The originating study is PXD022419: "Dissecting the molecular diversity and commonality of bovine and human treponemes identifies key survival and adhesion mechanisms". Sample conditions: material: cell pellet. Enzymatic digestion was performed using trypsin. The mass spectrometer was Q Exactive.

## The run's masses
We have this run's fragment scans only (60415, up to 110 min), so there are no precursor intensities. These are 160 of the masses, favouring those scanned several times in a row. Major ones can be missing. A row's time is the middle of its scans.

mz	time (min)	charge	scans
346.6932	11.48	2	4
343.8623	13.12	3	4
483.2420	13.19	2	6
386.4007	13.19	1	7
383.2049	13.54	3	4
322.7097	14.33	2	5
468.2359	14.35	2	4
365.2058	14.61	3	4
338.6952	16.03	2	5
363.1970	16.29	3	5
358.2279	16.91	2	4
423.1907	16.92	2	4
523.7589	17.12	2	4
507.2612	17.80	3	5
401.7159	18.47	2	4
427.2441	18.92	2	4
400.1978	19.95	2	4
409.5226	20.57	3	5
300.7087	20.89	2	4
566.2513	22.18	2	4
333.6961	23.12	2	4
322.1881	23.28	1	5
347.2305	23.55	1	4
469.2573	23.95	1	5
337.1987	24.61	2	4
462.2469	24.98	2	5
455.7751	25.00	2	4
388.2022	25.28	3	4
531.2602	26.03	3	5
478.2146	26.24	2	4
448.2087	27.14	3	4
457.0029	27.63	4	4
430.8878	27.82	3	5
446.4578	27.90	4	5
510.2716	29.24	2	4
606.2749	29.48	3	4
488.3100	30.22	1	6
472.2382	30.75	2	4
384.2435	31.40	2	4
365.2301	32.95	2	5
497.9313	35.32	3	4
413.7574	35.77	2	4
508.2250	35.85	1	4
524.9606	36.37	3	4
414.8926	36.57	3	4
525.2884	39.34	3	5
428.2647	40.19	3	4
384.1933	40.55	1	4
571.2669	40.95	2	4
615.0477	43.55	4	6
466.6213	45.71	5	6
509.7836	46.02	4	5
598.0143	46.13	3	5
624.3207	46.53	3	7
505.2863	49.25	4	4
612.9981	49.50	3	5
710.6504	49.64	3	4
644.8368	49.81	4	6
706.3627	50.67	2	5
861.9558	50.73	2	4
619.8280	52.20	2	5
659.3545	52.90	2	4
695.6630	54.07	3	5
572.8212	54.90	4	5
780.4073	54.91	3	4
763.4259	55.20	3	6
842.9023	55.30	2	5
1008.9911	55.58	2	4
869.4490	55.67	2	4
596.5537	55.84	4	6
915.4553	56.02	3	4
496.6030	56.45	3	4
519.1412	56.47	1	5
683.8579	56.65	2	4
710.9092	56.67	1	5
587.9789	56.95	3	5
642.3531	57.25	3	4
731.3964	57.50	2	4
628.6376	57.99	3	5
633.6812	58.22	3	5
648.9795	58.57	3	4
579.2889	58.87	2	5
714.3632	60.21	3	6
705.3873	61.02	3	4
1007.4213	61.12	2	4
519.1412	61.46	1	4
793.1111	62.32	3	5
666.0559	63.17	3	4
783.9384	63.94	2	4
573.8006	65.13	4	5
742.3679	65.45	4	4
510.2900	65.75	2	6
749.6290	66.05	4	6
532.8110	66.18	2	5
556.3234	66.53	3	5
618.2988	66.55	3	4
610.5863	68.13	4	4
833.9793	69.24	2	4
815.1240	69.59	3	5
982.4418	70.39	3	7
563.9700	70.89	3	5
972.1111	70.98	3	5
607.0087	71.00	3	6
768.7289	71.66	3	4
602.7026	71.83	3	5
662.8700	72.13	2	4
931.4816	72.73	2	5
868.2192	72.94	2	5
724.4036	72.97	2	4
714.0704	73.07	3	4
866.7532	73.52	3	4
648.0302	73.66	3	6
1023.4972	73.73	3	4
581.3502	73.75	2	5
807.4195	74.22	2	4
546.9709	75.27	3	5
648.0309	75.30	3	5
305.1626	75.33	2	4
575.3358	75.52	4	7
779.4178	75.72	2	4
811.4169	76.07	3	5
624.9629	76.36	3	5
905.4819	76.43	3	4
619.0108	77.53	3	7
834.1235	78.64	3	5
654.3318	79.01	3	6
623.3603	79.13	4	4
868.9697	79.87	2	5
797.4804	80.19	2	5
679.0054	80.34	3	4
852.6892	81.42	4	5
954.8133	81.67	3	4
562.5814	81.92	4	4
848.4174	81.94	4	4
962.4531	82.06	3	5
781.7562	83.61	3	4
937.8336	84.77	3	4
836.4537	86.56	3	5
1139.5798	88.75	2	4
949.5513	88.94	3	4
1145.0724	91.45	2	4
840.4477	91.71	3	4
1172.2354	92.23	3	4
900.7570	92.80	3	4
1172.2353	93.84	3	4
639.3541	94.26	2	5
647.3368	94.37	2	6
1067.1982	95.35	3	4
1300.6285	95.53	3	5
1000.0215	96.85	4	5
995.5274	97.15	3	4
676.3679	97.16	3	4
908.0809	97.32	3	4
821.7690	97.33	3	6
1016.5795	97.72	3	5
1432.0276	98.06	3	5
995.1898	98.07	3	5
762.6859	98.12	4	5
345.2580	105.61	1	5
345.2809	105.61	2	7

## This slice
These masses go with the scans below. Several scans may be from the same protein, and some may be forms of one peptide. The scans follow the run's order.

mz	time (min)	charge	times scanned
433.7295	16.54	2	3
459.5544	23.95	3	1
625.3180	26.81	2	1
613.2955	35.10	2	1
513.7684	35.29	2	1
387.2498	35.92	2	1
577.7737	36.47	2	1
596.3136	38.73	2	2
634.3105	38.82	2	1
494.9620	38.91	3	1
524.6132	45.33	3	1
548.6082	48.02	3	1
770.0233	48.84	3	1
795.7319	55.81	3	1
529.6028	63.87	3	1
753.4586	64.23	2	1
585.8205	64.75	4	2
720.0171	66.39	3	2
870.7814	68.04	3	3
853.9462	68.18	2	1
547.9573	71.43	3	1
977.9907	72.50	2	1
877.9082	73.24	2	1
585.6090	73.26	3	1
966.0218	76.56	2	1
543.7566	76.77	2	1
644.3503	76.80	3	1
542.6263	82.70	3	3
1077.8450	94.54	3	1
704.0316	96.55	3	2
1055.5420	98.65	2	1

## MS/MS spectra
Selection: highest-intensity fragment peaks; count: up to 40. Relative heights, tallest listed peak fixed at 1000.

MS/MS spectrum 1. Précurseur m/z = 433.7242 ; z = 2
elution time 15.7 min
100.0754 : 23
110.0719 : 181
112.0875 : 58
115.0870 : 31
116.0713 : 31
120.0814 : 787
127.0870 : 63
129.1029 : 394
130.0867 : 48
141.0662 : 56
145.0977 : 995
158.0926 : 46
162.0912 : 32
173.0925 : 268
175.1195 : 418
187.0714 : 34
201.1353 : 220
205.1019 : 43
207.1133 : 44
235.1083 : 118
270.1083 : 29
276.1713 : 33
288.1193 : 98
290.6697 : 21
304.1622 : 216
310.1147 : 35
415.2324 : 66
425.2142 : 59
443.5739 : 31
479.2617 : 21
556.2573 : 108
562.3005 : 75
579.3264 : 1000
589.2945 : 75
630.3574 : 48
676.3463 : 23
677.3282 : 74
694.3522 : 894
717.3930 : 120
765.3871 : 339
Peptide candidates:
1. TADFKER, confident, 99%
Fragment annotation:
y4 579.3264
a2 145.0977
y5 694.3522
immonium F 120.0814
y1 175.1195
y6 765.3871
b2 173.0925
y2 304.1622
b3 288.1193
y4-NH3 562.3005
y5-NH3 677.3282
y3-NH3 415.2324
prec-NH3^2 425.2142
immonium R-NH3 112.0875
y1-NH3 158.0926
AD internal 187.0714
FK internal 276.1713
b3-H2O 270.1083
y5-H2O 676.3463

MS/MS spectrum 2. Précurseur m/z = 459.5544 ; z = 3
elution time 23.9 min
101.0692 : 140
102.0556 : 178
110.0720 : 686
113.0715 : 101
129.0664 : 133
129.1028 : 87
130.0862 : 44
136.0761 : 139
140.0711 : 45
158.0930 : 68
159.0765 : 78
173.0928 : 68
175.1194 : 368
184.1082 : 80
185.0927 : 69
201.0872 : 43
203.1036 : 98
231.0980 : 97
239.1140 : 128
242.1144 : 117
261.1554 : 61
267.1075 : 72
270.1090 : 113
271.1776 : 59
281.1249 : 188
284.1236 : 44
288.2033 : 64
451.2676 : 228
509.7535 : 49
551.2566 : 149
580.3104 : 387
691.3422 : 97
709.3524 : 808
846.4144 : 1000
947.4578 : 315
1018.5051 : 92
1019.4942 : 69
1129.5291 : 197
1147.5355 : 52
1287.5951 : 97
Peptide candidates:
1. AGTEATHEEYLR, confident, 99%
Fragment annotation:
y6 846.4144
y5 709.3524
immonium H 110.0720
y4 580.3104
y1 175.1194
y7 947.4578
y3 451.2676
y9-H2O 1129.5291
immonium E 102.0556
a2 101.0692
immonium Y 136.0761
b2 129.0664
TH internal 239.1140
TE-CO internal 203.1036
TE internal 231.0980
y5-H2O 691.3422
y11-H2O 1287.5951
y8 1018.5051
GT internal 159.0765
HE internal 267.1075
AT internal 173.0928
y1-NH3 158.0930
y2 288.2033
y2-NH3 271.1776
y9 1147.5355
y8^2 509.7535
EA internal 201.0872

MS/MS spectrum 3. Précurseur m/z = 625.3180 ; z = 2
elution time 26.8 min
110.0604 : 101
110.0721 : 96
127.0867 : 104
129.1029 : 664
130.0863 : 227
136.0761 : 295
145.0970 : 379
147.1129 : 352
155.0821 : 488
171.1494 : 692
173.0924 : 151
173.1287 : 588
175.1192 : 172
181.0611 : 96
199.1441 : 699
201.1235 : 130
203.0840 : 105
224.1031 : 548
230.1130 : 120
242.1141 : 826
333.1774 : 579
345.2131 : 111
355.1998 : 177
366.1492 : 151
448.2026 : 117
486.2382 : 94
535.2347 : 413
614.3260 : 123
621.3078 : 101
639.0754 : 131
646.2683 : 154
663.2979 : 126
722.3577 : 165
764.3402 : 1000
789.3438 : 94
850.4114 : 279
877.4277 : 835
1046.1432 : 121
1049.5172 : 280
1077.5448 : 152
Peptide candidates:
1. ATSIITQSDGEK, confident, 99%
Fragment annotation:
y7 764.3402
y8 877.4277
b3-H2O 242.1141
y1-H2O 129.1029
SI-CO internal 173.1287
y3 333.1774
b2-H2O 155.0821
y5 535.2347
a2 145.0970
y1 147.1129
y1-NH3 130.0863
b4-H2O 355.1998
y6-NH3 646.2683
y10 1077.5448
b2 173.0924
SI internal 201.1235
y6 663.2979
TQ internal 230.1130
y4 448.2026

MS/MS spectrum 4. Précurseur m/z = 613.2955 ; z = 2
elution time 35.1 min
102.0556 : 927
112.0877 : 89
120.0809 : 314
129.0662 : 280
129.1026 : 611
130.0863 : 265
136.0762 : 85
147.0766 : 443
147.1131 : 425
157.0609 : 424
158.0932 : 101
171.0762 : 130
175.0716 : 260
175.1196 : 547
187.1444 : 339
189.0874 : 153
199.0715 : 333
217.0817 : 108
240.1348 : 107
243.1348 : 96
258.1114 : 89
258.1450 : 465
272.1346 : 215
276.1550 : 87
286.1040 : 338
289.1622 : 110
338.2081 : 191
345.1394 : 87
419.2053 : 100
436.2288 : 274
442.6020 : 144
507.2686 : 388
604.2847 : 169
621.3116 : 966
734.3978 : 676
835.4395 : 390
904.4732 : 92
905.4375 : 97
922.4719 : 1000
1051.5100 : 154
Peptide candidates:
1. SSESTLNAFNR, confident, 99%
Fragment annotation:
y8 922.4719
y5 621.3116
immonium E 102.0556
y6 734.3978
y1 175.1196
a2 147.0766
b2-H2O 157.0609
y7 835.4395
y4 507.2686
b3-H2O 286.1040
SE-H2O internal 199.0715
immonium F 120.0809
y3 436.2288
b2 175.0716
y2-NH3 272.1346
prec-H2O^2 604.2847
y9 1051.5100
ST internal 189.0874
ST-H2O internal 171.0762
y2 289.1622
SE internal 217.0817
y1-NH3 158.0932
y3-NH3 419.2053
y8-NH3 905.4375
y8-H2O 904.4732
immonium R-NH3 112.0877

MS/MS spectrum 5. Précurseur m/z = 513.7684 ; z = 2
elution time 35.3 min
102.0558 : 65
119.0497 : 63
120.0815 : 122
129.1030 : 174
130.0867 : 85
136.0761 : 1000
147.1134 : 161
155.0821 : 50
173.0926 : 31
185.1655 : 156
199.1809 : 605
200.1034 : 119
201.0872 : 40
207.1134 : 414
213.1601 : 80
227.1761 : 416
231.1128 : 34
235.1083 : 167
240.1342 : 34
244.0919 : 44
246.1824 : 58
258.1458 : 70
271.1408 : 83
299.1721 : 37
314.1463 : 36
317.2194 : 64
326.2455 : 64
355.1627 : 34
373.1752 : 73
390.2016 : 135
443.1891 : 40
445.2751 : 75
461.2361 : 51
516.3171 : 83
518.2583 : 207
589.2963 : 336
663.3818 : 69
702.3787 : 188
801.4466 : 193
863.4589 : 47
Peptide candidates:
1. YAEFAGAAVK, confident, 99%
Fragment annotation:
immonium Y 136.0761
a2 207.1134
y1-H2O 129.1030
b2 235.1083
y1 147.1134
immonium F 120.0815
AGA internal 200.1034
y1-NH3 130.0867
AGAA internal 271.1408
y6 516.3171
y5 445.2751
y7 663.3818
immonium E 102.0558
y3 317.2194
y2 246.1824
y9 863.4589
AE internal 201.0872
GAAV internal 299.1721
AE-CO internal 173.0926
Another precursor seems to contribute: IIVIAGANEK (2+, m/z 514.31): b2 227.1761, b3 326.2455, y3 390.2016, y4 461.2361, y5 518.2583, y6 589.2963, y7 702.3787, y8 801.4466

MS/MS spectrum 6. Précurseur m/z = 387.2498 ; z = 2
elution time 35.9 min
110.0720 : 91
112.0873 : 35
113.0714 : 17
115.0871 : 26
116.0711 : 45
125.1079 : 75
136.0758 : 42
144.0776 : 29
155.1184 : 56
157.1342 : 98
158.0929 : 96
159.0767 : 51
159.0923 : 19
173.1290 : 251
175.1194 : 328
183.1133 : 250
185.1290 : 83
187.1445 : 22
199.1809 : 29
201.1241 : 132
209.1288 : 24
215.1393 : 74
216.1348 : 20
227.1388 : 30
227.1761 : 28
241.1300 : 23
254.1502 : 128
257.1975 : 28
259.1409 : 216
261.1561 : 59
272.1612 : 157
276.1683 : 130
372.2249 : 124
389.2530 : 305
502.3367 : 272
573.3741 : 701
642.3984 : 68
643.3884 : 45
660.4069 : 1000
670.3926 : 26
Peptide candidates:
1. LSALLTR, confident, 99%
Fragment annotation:
y6 660.4069
y5 573.3741
y1 175.1194
y3 389.2530
y4 502.3367
a2 173.1290
b2-H2O 183.1133
y2-NH3 259.1409
b3 272.1612
b2 201.1241
y2 276.1683
b3-H2O 254.1502
y3-NH3 372.2249
AL-CO internal 157.1342
y1-NH3 158.0929
AL internal 185.1290
LT internal 215.1393
y6-H2O 642.3984
SA internal 159.0767
immonium R-NH3 112.0873
LL-CO internal 199.1809
LL internal 227.1761
LT-CO internal 187.1445

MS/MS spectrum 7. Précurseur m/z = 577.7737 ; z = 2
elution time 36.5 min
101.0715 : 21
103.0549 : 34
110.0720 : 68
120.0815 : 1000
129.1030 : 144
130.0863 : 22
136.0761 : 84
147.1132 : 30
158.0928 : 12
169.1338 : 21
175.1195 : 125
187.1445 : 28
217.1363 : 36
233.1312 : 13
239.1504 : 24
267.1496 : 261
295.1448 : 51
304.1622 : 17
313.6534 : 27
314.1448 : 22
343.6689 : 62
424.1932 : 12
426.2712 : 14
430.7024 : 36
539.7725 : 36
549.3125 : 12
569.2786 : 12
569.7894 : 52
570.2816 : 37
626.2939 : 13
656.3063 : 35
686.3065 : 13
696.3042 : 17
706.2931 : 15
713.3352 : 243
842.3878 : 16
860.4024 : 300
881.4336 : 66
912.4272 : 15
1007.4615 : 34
Peptide candidates:
1. FFFGSQHER, confident, 99%
Fragment annotation:
immonium F 120.0815
y7 860.4024
a2 267.1496
y6 713.3352
y1 175.1195
immonium H 110.0720
b2 295.1448
y7^2 430.7024
y5 656.3063
y8 1007.4615
immonium Q 101.0715
y2 304.1622
y7-H2O 842.3878
y4 569.2786
y1-NH3 158.0928
y3-NH3 424.1932

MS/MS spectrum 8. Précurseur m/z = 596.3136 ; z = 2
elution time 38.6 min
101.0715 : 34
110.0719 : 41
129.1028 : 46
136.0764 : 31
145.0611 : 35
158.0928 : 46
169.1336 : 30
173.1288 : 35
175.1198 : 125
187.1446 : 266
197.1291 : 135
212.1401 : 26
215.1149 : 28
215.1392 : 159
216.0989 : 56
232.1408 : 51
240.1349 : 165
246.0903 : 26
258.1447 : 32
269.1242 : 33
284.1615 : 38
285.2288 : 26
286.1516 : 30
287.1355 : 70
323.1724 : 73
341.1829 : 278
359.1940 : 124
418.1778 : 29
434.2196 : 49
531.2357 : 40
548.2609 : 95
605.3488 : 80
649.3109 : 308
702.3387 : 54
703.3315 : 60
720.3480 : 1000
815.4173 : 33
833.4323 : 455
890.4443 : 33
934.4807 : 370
Peptide candidates:
1. GSITIATNMAGR, confident, 99%
Fragment annotation:
y7 720.3480
y8 833.4323
y9 934.4807
y6 649.3109
b4-H2O 341.1829
IT-CO internal 187.1446
b3-H2O 240.1349
IT internal 215.1392
IT-H2O internal 197.1291
y1 175.1198
b4 359.1940
y5 548.2609
ATN internal 287.1355
TN internal 216.0989
y7-H2O 702.3387
y2 232.1408
y4 434.2196
y1-NH3 158.0928
y5-NH3 531.2357
b2 145.0611
ATN-H2O internal 269.1242
y8-H2O 815.4173
b3 258.1447
y3-NH3 286.1516
ATNM internal 418.1778
y2-NH3 215.1149
NM internal 246.0903

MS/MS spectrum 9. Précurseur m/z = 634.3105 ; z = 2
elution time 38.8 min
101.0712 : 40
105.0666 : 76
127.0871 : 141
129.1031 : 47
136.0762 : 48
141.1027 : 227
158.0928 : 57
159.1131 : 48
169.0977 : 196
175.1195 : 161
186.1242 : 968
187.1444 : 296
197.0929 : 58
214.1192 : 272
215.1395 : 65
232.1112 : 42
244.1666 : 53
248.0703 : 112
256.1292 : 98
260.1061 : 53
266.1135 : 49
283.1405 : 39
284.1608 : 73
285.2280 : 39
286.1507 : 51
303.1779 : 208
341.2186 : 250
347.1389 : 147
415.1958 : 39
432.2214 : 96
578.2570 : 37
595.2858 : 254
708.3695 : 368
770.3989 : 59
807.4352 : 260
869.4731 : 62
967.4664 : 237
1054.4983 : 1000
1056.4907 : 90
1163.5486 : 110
Peptide candidates:
1. NVSC(+57.02)VLYEGAR, confident, 99%
Fragment annotation:
y9 1054.4983
a2 186.1242
y6 708.3695
b2 214.1192
y7 807.4352
y5 595.2858
y8 967.4664
y3 303.1779
y1 175.1195
VSC(+57.02) internal 347.1389
SC(+57.02) internal 248.0703
y4 432.2214
b2-NH3 197.0929
y1-NH3 158.0928
C(+57.02)V internal 260.1061
y3-NH3 286.1507
immonium Y 136.0762
C(+57.02)V-CO internal 232.1112
b3-H2O 283.1405
y4-NH3 415.1958
y5-NH3 578.2570

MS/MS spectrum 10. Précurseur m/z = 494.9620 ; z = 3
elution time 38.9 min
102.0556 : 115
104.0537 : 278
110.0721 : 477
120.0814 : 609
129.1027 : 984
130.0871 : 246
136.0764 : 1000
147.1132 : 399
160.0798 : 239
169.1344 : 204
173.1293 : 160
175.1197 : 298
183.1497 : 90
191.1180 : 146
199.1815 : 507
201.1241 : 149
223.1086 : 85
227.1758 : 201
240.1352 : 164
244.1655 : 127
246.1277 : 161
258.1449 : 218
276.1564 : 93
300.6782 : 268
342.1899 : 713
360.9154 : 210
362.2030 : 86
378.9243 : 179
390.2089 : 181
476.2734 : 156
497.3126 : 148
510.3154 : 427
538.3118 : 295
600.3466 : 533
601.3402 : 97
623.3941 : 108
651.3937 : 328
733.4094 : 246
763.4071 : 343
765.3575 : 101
Peptide candidates:
1. RGQPVLVGTVSIEK, confident, 99%
Fragment annotation:
y1-H2O 129.1027
b3 342.1899
a5 510.3154
y1 147.1132
b6 651.3937
b5 538.3118
y1-NH3 130.0871
y7 733.4094
y2-H2O 258.1449
y4 476.2734
immonium E 102.0556
y2 276.1564

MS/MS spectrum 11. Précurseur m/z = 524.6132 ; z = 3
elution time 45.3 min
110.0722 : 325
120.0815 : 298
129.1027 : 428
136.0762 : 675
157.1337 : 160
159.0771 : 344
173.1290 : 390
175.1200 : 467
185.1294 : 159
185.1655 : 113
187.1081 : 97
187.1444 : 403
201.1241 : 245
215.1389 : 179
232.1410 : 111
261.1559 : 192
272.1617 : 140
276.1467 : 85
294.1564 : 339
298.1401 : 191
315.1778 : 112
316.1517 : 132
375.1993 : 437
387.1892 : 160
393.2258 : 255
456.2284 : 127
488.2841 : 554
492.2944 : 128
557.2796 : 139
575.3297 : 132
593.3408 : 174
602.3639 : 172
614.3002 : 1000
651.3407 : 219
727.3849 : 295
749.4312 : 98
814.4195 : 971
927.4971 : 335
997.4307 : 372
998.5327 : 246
Peptide candidates:
1. GVHVVTVNDYLAER, confident, 99%
Fragment annotation:
immonium Y 136.0762
y4 488.2841
y1 175.1200
y3 375.1993
a2 129.1027
b3 294.1564
immonium H 110.0722
b4 393.2258
b6 593.3408
b6-H2O 575.3297
b5 492.2944
b3-H2O 276.1467

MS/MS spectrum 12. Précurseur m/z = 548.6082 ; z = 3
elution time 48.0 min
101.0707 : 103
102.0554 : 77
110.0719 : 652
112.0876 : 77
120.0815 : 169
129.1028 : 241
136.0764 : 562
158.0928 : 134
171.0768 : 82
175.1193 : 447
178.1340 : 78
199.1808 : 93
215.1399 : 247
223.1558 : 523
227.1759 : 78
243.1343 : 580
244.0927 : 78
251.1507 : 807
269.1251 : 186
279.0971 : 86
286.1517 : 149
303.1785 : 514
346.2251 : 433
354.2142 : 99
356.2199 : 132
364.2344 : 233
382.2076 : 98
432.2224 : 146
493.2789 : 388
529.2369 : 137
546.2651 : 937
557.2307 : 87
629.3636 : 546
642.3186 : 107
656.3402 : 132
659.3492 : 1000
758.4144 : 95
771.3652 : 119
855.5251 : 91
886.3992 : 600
Peptide candidates:
1. HLLEYDDVLNEQR, confident, 99%
Fragment annotation:
y5 659.3492
y4 546.2651
b2 251.1507
immonium H 110.0719
b7 886.3992
LE internal 243.1343
immonium Y 136.0764
a2 223.1558
y2 303.1785
y1 175.1193
b3-H2O 346.2251
b4 493.2789
LE-CO internal 215.1399
b3 364.2344
y2-NH3 286.1517
y3 432.2224
y4-NH3 529.2369
y1-NH3 158.0928
b5 656.3402
LLE internal 356.2199
b6 771.3652
y5-NH3 642.3186
immonium Q 101.0707
y6 758.4144
LL-CO internal 199.1808
YD internal 279.0971
LL internal 227.1759
NE internal 244.0927
immonium R-NH3 112.0876
immonium E 102.0554

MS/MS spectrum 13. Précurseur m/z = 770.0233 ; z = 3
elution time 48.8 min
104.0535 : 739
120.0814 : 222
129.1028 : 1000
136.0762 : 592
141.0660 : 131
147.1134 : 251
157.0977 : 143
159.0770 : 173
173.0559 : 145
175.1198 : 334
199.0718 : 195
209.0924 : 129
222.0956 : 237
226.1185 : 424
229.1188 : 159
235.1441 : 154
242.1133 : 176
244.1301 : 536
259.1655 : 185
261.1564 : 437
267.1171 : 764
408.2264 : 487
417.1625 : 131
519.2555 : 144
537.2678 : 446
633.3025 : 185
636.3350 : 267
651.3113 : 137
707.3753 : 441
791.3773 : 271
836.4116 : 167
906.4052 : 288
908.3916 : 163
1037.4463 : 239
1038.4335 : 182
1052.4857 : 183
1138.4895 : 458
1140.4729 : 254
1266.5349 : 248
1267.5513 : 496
Peptide candidates:
1. MYDKLSGMTGTADTEAVEFNK, fairly confident, 90%
Fragment annotation:
y1-H2O 129.1028
a2 267.1171
immonium M 104.0535
immonium Y 136.0762
y2-NH3 244.1301
y3 408.2264
y4 537.2678
y6 707.3753
y2 261.1564
y5 636.3350
y1 147.1134
immonium F 120.0814
b5-H2O 633.3025
y9 1052.4857
TG internal 159.0770
y7 836.4116
b8-H2O 908.3916
VE internal 229.1188
y4-H2O 519.2555
b5 651.3113
ADTE internal 417.1625
TG-H2O internal 141.0660

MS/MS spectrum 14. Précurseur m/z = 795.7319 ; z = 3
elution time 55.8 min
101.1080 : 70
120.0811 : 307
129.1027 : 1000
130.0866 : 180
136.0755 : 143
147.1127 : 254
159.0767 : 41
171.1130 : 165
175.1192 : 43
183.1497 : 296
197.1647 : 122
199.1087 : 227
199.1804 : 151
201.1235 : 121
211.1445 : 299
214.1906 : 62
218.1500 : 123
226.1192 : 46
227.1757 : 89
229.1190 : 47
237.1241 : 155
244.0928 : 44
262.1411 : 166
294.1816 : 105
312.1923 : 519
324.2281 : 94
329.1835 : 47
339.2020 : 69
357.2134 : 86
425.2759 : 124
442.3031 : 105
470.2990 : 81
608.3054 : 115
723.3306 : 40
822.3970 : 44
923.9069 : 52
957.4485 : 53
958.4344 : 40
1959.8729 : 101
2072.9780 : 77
Peptide candidates:
1. TPLIISGSAEDDTQRYFEVDK isolated at M+1, fairly confident, 90%
Fragment annotation:
y1-H2O 129.1027
b3 312.1923
immonium F 120.0811
PL internal 211.1445
PL-CO internal 183.1497
y1 147.1127
b2 199.1087
y1-NH3 130.0866
y2 262.1411
a2 171.1130
LI-CO internal 199.1804
immonium Y 136.0755
b4 425.2759
IS internal 201.1235
b3-H2O 294.1816
PLI internal 324.2281
LI internal 227.1757
y18 2072.9780
immonium K 101.1080
y16^2 923.9069
EV internal 229.1190
SA internal 159.0767

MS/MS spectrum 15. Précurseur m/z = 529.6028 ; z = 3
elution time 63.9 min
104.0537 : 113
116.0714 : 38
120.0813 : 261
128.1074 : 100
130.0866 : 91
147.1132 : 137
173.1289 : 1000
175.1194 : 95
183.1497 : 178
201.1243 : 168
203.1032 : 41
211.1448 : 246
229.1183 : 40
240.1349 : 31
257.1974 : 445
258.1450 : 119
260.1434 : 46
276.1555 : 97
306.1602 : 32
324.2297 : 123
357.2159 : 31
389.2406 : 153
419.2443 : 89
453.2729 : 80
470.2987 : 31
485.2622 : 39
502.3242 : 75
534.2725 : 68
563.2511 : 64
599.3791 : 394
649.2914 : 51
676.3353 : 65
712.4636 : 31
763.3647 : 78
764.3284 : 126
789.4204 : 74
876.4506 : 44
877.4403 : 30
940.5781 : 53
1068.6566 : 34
Peptide candidates:
1. SKFFLSLDDDLMR, confident, 99%
Fragment annotation:
immonium F 120.0813
y6 764.3284
immonium M 104.0537
y1 175.1194
y3 419.2443
y4 534.2725
y2 306.1602
Another precursor seems to contribute: SISTMKDLLPLLEK (3+, m/z 529.98): y1 147.1132, b2 201.1243, y2 276.1555, y3 389.2406, y4 502.3242, y5 599.3791, y6 712.4636, b7 763.3647, b8 876.4506, y8 940.5781

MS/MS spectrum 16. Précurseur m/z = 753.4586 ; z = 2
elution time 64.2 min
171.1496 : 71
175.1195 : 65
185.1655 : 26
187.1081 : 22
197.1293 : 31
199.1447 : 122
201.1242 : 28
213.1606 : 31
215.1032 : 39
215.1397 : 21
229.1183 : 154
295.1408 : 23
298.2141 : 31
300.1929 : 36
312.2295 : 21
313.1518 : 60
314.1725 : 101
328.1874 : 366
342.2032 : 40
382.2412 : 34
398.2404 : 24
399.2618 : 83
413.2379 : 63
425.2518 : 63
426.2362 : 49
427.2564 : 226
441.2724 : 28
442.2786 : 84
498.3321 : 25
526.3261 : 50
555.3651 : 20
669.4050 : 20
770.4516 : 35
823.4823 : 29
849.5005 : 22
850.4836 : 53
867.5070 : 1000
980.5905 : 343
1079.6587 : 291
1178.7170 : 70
Peptide candidates:
1. LDVVVIPTNLPVAR, confident, 99%
Fragment annotation:
y8 867.5070
b3 328.1874
y9 980.5905
y10 1079.6587
b4 427.2564
b2 229.1183
VV internal 199.1447
DVV internal 314.1725
y4 442.2786
a4 399.2618
VV-CO internal 171.1496
y1 175.1195
DVVV internal 413.2379
y4-NH3 425.2518
PTN internal 313.1518
y8-NH3 850.4836
b5 526.3261
IPTN internal 426.2362
DV internal 215.1032
a3 300.1929
y7 770.4516
VVV internal 298.2141
PV internal 197.1293
VI internal 213.1606
a2 201.1242
VI-CO internal 185.1655
a5 498.3321
PTN-H2O internal 295.1408
y8-H2O 849.5005
DV-CO internal 187.1081
VVI internal 312.2295
y6 669.4050
y5 555.3651

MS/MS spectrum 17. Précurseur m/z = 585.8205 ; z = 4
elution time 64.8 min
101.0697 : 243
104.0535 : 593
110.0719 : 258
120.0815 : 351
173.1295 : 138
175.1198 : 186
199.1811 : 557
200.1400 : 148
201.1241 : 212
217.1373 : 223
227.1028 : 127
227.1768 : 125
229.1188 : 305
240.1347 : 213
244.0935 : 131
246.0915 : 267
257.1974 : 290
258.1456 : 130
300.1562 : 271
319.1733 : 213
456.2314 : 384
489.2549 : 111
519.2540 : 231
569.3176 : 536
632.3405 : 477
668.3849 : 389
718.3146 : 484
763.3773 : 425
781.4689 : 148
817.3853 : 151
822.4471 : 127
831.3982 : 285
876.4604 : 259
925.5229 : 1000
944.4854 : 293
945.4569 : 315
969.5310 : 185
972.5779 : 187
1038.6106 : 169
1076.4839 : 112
Peptide candidates:
1. ILGERPYDVQMLGSLVLHSGR, confident, 99%
Fragment annotation:
y9 925.5229
immonium M 104.0535
a2 199.1811
y5 569.3176
y6 668.3849
y4 456.2314
b8 944.4854
immonium H 110.0719
immonium Q 101.0697
LGS-H2O internal 240.1347
y3 319.1733
SL internal 201.1241
y1 175.1198
y10 1038.6106
y7 781.4689
SL-CO internal 173.1295
LGS internal 258.1456
b2 227.1768
Another precursor seems to contribute: IDALPESGVLMLENTR (3+, m/z 586.64): b2 229.1188, b3 300.1562, y4 519.2540, y5 632.3405, y6 763.3773, y7 876.4604

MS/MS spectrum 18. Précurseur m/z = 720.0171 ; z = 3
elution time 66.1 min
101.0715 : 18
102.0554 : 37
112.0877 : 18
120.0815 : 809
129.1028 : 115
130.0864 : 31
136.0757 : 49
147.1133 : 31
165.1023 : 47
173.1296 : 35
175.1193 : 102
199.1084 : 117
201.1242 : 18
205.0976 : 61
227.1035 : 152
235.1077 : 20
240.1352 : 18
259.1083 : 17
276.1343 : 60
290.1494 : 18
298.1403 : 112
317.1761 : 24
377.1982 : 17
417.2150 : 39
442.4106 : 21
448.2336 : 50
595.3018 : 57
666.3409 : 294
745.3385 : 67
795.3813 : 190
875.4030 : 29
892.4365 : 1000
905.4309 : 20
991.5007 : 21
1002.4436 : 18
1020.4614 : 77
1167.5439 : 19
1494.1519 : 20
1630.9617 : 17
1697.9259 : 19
Peptide candidates:
1. FQKGESLDDFVPEAFAMAR, confident, 99%
Fragment annotation:
y8 892.4365
immonium F 120.0815
y6 666.3409
y7 795.3813
PE internal 227.1035
PE-CO internal 199.1084
PEA internal 298.1403
y1 175.1193
b9 1020.4614
b2 276.1343
y5 595.3018
y4 448.2336
immonium E 102.0554
SL-CO internal 173.1296
y8-NH3 875.4030
y9 991.5007
b8 905.4309
b10 1167.5439
immonium R-NH3 112.0877
b9-H2O 1002.4436
SL internal 201.1242
immonium Q 101.0715
AFA internal 290.1494
y3 377.1982
b2-NH3 259.1083

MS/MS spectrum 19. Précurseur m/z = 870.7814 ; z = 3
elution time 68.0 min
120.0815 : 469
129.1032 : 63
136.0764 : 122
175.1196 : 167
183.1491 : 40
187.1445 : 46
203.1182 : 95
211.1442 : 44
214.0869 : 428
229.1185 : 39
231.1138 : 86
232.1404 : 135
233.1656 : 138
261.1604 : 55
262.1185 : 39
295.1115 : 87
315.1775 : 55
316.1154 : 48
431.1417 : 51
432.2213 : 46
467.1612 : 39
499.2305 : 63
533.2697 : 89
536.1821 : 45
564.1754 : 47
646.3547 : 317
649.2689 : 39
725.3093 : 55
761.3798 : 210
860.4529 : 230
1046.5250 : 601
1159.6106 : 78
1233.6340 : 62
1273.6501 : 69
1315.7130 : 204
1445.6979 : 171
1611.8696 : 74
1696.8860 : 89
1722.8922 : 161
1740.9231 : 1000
Peptide candidates:
1. LFNYTLDAEDIPLLDSKEAESVK, tentative, 60%
2. something else, tentative, 40%
Fragment annotation:
immonium F 120.0815
y8-NH3 860.4529
y12 1315.7130
a2 233.1656
immonium Y 136.0764
y1-H2O 129.1032
b2 261.1604
DAED internal 431.1417
DAE internal 316.1154
Another precursor seems to contribute: FM(+15.99)GDNIWVDLTAEGR (2+, m/z 870.41): y1 175.1196, y2 232.1404, b2 295.1115, y4 432.2213, b4 467.1612, y5 533.2697, y6 646.3547, y7 761.3798, y9 1046.5250, y10 1159.6106, y11 1273.6501, y13 1445.6979

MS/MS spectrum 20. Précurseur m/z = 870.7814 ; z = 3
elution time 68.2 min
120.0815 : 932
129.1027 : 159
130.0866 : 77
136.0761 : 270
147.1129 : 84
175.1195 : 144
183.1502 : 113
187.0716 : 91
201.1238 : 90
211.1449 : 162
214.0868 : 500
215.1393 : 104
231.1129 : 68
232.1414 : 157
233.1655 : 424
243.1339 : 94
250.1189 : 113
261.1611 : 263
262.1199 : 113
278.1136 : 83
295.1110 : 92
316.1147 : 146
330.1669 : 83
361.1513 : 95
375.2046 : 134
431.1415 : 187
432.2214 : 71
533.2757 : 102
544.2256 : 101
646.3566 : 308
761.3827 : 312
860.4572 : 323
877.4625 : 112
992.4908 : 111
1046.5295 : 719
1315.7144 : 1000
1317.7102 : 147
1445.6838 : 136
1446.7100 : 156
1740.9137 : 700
Peptide candidates:
1. LFNYTLDAEDIPLLDSKEAESVK, fairly confident, 90%
Fragment annotation:
y12 1315.7144
immonium F 120.0815
a2 233.1655
immonium Y 136.0761
b2 261.1611
DAED internal 431.1415
y1-H2O 129.1027
DAE internal 316.1147
b3 375.2046
y8 877.4625
y9 992.4908
y1 147.1129
TLD internal 330.1669
y1-NH3 130.0866
Another precursor seems to contribute: FM(+15.99)GDNIWVDLTAEGR (2+, m/z 870.41): y1 175.1195, y2 232.1414, b2 295.1110, y4 432.2214, y6 646.3566, y7 761.3827, y9 1046.5295

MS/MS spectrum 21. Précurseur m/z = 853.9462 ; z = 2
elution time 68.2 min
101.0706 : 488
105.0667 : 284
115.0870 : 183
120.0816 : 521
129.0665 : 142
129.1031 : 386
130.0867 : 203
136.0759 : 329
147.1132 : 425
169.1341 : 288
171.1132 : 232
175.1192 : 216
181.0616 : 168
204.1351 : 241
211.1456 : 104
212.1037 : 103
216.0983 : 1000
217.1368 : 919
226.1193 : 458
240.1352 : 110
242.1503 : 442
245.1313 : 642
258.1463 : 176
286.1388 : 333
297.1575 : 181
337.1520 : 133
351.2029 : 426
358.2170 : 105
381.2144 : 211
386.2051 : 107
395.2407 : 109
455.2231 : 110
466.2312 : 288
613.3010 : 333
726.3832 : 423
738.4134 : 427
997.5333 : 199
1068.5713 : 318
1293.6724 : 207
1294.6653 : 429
Peptide candidates:
1. GDIQPQAGTLLFDFGK, confident, 98%
Fragment annotation:
immonium F 120.0816
immonium Q 101.0706
y3 351.2029
y1 147.1132
y6 726.3832
y1-H2O 129.1031
y5 613.3010
b3 286.1388
y10 1068.5713
y4 466.2312
y2 204.1351
y12 1293.6724
y1-NH3 130.0867
y9 997.5333
PQA internal 297.1575
a3 258.1463
PQAGT internal 455.2231

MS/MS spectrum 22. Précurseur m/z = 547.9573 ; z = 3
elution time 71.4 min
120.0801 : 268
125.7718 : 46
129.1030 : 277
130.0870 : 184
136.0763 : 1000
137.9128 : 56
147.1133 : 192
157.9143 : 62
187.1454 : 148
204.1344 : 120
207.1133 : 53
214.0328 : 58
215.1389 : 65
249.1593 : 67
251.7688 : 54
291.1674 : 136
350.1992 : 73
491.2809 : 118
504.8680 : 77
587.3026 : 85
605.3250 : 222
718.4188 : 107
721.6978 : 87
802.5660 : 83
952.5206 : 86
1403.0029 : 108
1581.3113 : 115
Peptide candidates:
1. TLM(+15.99)SVAAAYLNSLSGK, confident, 99%
Fragment annotation:
immonium Y 136.0763
y1-H2O 129.1030
y6 605.3250
y1 147.1133
y1-NH3 130.0870
a2 187.1454
y3 291.1674
y2 204.1344
y5 491.2809
y7 718.4188
y9 952.5206
b2 215.1389

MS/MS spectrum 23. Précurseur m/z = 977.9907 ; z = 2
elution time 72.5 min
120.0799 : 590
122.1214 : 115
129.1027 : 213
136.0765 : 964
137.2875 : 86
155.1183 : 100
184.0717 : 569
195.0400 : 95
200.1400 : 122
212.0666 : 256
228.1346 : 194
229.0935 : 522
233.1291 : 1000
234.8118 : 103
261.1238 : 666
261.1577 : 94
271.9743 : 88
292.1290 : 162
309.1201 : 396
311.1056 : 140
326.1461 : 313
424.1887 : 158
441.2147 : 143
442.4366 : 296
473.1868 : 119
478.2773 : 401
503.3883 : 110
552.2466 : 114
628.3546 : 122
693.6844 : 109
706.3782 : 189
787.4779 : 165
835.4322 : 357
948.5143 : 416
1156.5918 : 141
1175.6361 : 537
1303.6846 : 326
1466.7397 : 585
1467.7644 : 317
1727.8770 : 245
Peptide candidates:
1. NNPYYQNLLELDRGFV, confident, 99%
Fragment annotation:
PY-CO internal 233.1291
immonium Y 136.0765
PY internal 261.1238
immonium F 120.0799
y10 1175.6361
b2 229.0935
y8 948.5143
y4 478.2773
b3-NH3 309.1201
y7 835.4322
y11 1303.6846
b3 326.1461
b2-NH3 212.0666
NL internal 228.1346
y6 706.3782
YQ internal 292.1290
PYY internal 424.1887
NL-CO internal 200.1400
PYYQ internal 552.2466

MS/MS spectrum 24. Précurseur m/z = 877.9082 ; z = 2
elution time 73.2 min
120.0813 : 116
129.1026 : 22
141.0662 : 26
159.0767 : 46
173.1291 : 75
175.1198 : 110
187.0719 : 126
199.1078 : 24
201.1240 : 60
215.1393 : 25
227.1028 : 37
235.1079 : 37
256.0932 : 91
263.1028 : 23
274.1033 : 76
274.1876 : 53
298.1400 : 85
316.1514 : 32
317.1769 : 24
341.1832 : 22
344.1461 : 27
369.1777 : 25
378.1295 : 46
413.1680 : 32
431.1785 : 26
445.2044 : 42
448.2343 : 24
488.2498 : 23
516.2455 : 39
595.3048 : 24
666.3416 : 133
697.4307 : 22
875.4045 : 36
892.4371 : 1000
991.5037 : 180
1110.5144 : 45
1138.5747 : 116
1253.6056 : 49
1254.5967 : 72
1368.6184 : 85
Compared with scan 18, this peptide measures about 403.23 Da lighter. Recurring here: scan 18's y1, y4, y5, y6, y8 and y9.
Peptide candidates:
1. GESLDDFVPEAFAMAR, confident, 99%
Fragment annotation:
y8 892.4371
y9 991.5037
y6 666.3416
b2 187.0719
immonium F 120.0813
y10 1138.5747
y1 175.1198
b3-H2O 256.0932
PEA internal 298.1400
y12 1368.6184
b3 274.1033
SL-CO internal 173.1291
SL internal 201.1240
y11 1253.6056
DDF internal 378.1295
a2 159.0767
PEAFA internal 516.2455
DF-CO internal 235.1079
PE internal 227.1028
y8-NH3 875.4045
SLD internal 316.1514
LDD internal 344.1461
SLDD internal 431.1785
b4-H2O 369.1777
y4 448.2343
PE-CO internal 199.1078
y5 595.3048
DF internal 263.1028

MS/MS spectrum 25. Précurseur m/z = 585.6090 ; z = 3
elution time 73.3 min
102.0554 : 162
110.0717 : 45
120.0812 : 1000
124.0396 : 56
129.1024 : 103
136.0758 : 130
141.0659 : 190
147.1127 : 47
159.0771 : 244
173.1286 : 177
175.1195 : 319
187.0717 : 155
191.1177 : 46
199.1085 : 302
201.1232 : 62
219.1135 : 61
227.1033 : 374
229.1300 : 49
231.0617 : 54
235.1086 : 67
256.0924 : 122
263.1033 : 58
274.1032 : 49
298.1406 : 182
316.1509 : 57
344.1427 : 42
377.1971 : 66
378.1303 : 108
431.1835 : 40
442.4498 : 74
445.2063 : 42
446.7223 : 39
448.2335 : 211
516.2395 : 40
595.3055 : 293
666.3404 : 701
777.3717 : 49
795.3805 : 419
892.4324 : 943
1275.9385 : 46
Same neutral mass as scan 24, in a different charge state and at about the same time. Shared peaks include that scan's b2, b3, y1, y4, y5, y6 and y8.
Peptide candidates:
1. GESLDDFVPEAFAMAR, confident, 99%
Fragment annotation:
immonium F 120.0812
y8 892.4324
y6 666.3404
y7 795.3805
PE internal 227.1033
y1 175.1195
PE-CO internal 199.1085
y5 595.3055
a2 159.0771
y4 448.2335
PEA internal 298.1406
SL-CO internal 173.1286
immonium E 102.0554
b2 187.0717
b3-H2O 256.0924
DDF internal 378.1303
DF-CO internal 235.1086
y3 377.1971
SL internal 201.1232
AF internal 219.1135
DF internal 263.1033
SLD internal 316.1509
DD internal 231.0617
b3 274.1032
y7-H2O 777.3717
y2-NH3 229.1300
AF-CO internal 191.1177
LDD internal 344.1427
PEAF internal 445.2063
y8^2 446.7223

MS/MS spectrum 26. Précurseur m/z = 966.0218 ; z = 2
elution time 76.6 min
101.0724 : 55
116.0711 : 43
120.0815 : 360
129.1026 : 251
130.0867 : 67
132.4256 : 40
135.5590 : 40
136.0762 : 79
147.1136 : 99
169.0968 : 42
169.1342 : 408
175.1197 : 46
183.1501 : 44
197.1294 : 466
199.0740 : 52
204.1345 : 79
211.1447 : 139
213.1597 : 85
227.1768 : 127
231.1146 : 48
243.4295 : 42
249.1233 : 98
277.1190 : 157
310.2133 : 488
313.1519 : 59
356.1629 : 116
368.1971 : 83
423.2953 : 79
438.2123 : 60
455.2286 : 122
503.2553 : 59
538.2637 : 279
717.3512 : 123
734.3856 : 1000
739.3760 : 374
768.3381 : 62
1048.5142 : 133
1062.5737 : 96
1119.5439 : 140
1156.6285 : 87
Peptide candidates:
1. EFPVLLLAGAADPVGNYGK, fairly confident, 90%
Fragment annotation:
y7 734.3856
PVL internal 310.2133
PV internal 197.1294
PV-CO internal 169.1342
immonium F 120.0815
y5 538.2637
y1-H2O 129.1026
b2 277.1190
y12 1119.5439
y11 1048.5142
LL internal 227.1768
y7-NH3 717.3512
b4-H2O 455.2286
b3-H2O 356.1629
y1 147.1136
a2 249.1233
VL internal 213.1597
PVGN internal 368.1971
PVLL internal 423.2953
y2 204.1345
immonium Y 136.0762
y1-NH3 130.0867

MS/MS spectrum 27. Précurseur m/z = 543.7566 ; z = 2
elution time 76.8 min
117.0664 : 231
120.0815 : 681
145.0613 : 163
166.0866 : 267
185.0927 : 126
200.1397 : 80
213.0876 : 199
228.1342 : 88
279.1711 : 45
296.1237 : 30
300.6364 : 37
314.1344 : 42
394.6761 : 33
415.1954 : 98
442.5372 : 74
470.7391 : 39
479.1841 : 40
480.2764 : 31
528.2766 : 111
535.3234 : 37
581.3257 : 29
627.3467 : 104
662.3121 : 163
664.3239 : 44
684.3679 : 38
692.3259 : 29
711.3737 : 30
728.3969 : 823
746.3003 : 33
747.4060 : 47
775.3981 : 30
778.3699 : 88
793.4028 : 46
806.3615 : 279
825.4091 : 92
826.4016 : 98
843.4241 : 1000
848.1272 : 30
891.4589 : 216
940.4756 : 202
Peptide candidates: none found

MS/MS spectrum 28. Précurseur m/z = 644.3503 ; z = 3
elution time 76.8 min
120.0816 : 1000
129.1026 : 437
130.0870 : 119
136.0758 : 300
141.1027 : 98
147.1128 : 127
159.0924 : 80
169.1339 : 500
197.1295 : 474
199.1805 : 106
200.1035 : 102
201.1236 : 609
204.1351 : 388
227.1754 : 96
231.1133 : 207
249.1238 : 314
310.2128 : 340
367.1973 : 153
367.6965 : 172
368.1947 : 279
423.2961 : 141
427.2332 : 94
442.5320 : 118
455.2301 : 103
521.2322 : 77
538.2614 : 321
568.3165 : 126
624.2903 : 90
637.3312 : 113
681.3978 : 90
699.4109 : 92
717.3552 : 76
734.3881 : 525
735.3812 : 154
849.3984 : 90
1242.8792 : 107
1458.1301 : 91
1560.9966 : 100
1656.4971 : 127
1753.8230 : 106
The same neutral mass as scan 26, in a different charge state and at about the same time. The peaks in common include that scan's y1, y2, y5 and y7.
Peptide candidates:
1. EFPVLLLAGAADPVGNYGK, fairly confident, 90%
Fragment annotation:
immonium F 120.0816
y7 734.3881
PV-CO internal 169.1339
PV internal 197.1295
y1-H2O 129.1026
y2 204.1351
PVL internal 310.2128
y5 538.2614
a2 249.1238
immonium Y 136.0758
PVGN internal 368.1947
y7^2 367.6965
y3 367.1973
PVLL internal 423.2961
y1 147.1128
b5-H2O 568.3165
y1-NH3 130.0870
y6 637.3312
LL-CO internal 199.1805
b4-H2O 455.2301
AGA internal 200.1035
LL internal 227.1754
b6 699.4109
b6-H2O 681.3978
y8 849.3984
y5-NH3 521.2322
y7-NH3 717.3552

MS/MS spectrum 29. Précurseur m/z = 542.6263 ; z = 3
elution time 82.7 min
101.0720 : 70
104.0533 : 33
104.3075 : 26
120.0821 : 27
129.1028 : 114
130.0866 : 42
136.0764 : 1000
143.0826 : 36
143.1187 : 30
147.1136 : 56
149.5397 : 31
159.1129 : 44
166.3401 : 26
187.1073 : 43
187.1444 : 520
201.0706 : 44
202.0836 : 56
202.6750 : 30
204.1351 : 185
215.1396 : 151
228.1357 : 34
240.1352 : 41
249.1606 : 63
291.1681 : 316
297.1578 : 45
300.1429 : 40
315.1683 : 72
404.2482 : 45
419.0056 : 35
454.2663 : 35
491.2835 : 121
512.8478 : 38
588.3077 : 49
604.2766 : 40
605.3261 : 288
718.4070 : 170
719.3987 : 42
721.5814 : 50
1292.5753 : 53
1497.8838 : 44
Against scan 22, the neutral mass is about 15.99 Da lighter. The peaks in common include scan 22's b2, y1, y2, y3, y5, y6 and y7.
Peptide candidates:
1. TLMSVAAAYLNSLSGK, confident, 99%
Fragment annotation:
immonium Y 136.0764
a2 187.1444
y3 291.1681
y6 605.3261
y2 204.1351
y7 718.4070
b2 215.1396
y5 491.2835
y1-H2O 129.1028
LNS internal 315.1683
y1 147.1136
NS internal 202.0836
y6-NH3 588.3077
y4 404.2482
LNS-H2O internal 297.1578
y2-NH3 187.1073
y1-NH3 130.0866
AA internal 143.0826
LN internal 228.1357
immonium M 104.0533

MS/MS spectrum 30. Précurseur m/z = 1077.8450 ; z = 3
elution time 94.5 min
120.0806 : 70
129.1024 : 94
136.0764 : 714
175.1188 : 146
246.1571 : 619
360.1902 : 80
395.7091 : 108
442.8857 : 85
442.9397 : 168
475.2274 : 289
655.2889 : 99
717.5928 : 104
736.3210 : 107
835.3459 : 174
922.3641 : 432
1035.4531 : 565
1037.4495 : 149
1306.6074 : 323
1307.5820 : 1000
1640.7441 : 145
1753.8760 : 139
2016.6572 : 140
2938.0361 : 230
Peptide candidates:
1. DTEWMRPVYEYLGVSVGTILSNMDNDAR, fairly confident, 90%
Fragment annotation:
b10 1307.5820
immonium Y 136.0764
y2 246.1571
y9 1035.4531
y8 922.3641
y12 1306.6074
y4 475.2274
y7 835.3459
y1 175.1188
b13 1640.7441
PVY internal 360.1902

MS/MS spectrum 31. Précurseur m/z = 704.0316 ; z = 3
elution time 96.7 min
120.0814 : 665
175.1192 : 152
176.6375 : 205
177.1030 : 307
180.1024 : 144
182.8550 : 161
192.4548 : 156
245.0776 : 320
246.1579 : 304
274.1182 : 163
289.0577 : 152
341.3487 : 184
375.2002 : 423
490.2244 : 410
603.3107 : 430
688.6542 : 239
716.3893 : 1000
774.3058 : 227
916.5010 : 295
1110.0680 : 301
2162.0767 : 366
Peptide candidates:
1. GFSFAIVDEIDSILIDEAR, fairly confident, 90%
Fragment annotation:
y6 716.3893
immonium F 120.0814
y5 603.3107
y3 375.2002
y4 490.2244
DE internal 245.0776
a2 177.1030
y2 246.1579
y8 916.5010
b3-H2O 274.1182
y1 175.1192

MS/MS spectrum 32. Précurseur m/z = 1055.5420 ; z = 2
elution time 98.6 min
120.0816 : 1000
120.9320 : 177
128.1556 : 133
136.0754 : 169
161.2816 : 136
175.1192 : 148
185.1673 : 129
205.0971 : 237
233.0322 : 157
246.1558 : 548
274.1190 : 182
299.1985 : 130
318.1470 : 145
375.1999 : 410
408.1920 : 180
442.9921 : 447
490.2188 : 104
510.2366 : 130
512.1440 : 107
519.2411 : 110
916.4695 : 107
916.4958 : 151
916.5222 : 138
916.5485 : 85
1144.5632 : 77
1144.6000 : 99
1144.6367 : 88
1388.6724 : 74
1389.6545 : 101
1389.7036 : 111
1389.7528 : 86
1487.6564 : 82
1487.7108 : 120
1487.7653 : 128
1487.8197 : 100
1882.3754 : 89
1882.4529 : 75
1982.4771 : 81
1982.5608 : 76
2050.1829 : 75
The same neutral mass as scan 31, at another charge, but 2 min later. Recurring here: scan 31's y1, y2, y3, y4 and y8.
Peptide candidates:
1. GFSFAIVDEIDSILIDEAR, confident, 99%
Fragment annotation:
immonium F 120.0816
y2 246.1558
y3 375.1999
b2 205.0971
b3-H2O 274.1190
y1 175.1192
y8 916.5222
b5 510.2366
y13 1487.7653
y4 490.2188
y10 1144.6367
y12 1388.6724

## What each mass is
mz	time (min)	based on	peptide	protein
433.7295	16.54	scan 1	TADFKER	secA
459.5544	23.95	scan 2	AGTEATHEEYLR	secA
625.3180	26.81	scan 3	ATSIITQSDGEK	Hydrolase, alpha/beta domain protein (A0A0B7GUP8)
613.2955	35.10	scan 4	SSESTLNAFNR	cydD
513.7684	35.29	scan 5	YAEFAGAAVK	Hydrolase, alpha/beta domain protein (A0A0B7GUP8)
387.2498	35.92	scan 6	LSALLTR	secA
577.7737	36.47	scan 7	FFFGSQHER	secA
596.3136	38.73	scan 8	GSITIATNMAGR	secA
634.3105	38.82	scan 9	NVSC(+57.02)VLYEGAR	Hydrolase, alpha/beta domain protein (A0A0B7GUP8)
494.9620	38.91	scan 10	RGQPVLVGTVSIEK	secA
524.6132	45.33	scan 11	GVHVVTVNDYLAER	secA
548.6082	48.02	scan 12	HLLEYDDVLNEQR	secA
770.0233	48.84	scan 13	MYDKLSGMTGTADTEAVEFNK	secA
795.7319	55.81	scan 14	TPLIISGSAEDDTQRYFEVDK isolated at M+1	secA
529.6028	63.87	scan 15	SKFFLSLDDDLMR	secA
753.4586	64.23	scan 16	LDVVVIPTNLPVAR	secA
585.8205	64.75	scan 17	ILGERPYDVQMLGSLVLHSGR	secA
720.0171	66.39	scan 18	FQKGESLDDFVPEAFAMAR	secA
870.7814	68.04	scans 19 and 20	LFNYTLDAEDIPLLDSKEAESVK	secA
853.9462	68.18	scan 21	GDIQPQAGTLLFDFGK	cydD
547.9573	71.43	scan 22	TLM(+15.99)SVAAAYLNSLSGK	secA
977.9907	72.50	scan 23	NNPYYQNLLELDRGFV	cydD
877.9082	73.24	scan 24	GESLDDFVPEAFAMAR	secA
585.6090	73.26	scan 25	GESLDDFVPEAFAMAR	secA
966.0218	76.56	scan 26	EFPVLLLAGAADPVGNYGK	Hydrolase, alpha/beta domain protein (A0A0B7GUP8)
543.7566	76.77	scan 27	unlabelled	-
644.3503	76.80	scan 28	EFPVLLLAGAADPVGNYGK	Hydrolase, alpha/beta domain protein (A0A0B7GUP8)
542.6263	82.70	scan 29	TLMSVAAAYLNSLSGK	secA
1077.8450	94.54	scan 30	DTEWMRPVYEYLGVSVGTILSNMDNDAR	secA
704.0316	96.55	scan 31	GFSFAIVDEIDSILIDEAR	secA
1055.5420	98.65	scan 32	GFSFAIVDEIDSILIDEAR	secA

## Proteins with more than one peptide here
- Scans 1, 2, 6, 7, 8, 10, 11, 12, 13, 14, 15, 16, 17, 18, 20, 22, 24, 25, 29, 30, 31 and 32: 19 peptides of Protein translocase subunit SecA (secA, A0AAE6M922, Treponema phagedenis). These scans cover residues 9-17, 48-73, 79-99, 110-167, 203-242, 390-410, 414-427, 455-468, 472-478, 505-516, 534-545, 597-609, 657-669 and 726-748 of its 916 residues. Scan 19 may belong here too.
- Scans 3, 5, 9, 26 and 28: 4 peptides of Hydrolase, alpha/beta domain protein (FUT82_13845, A0A0B7GUP8, Treponema phagedenis). These scans cover residues 4-15, 44-53, 238-256 and 272-282 of its 305 residues.
- Scans 4, 21 and 23: 3 peptides of ATP-binding/permease protein CydD (cydD, A0A0B7GWL7, Treponema phagedenis). These scans cover residues 243-253, 397-412 and 576-591 of its 591 residues.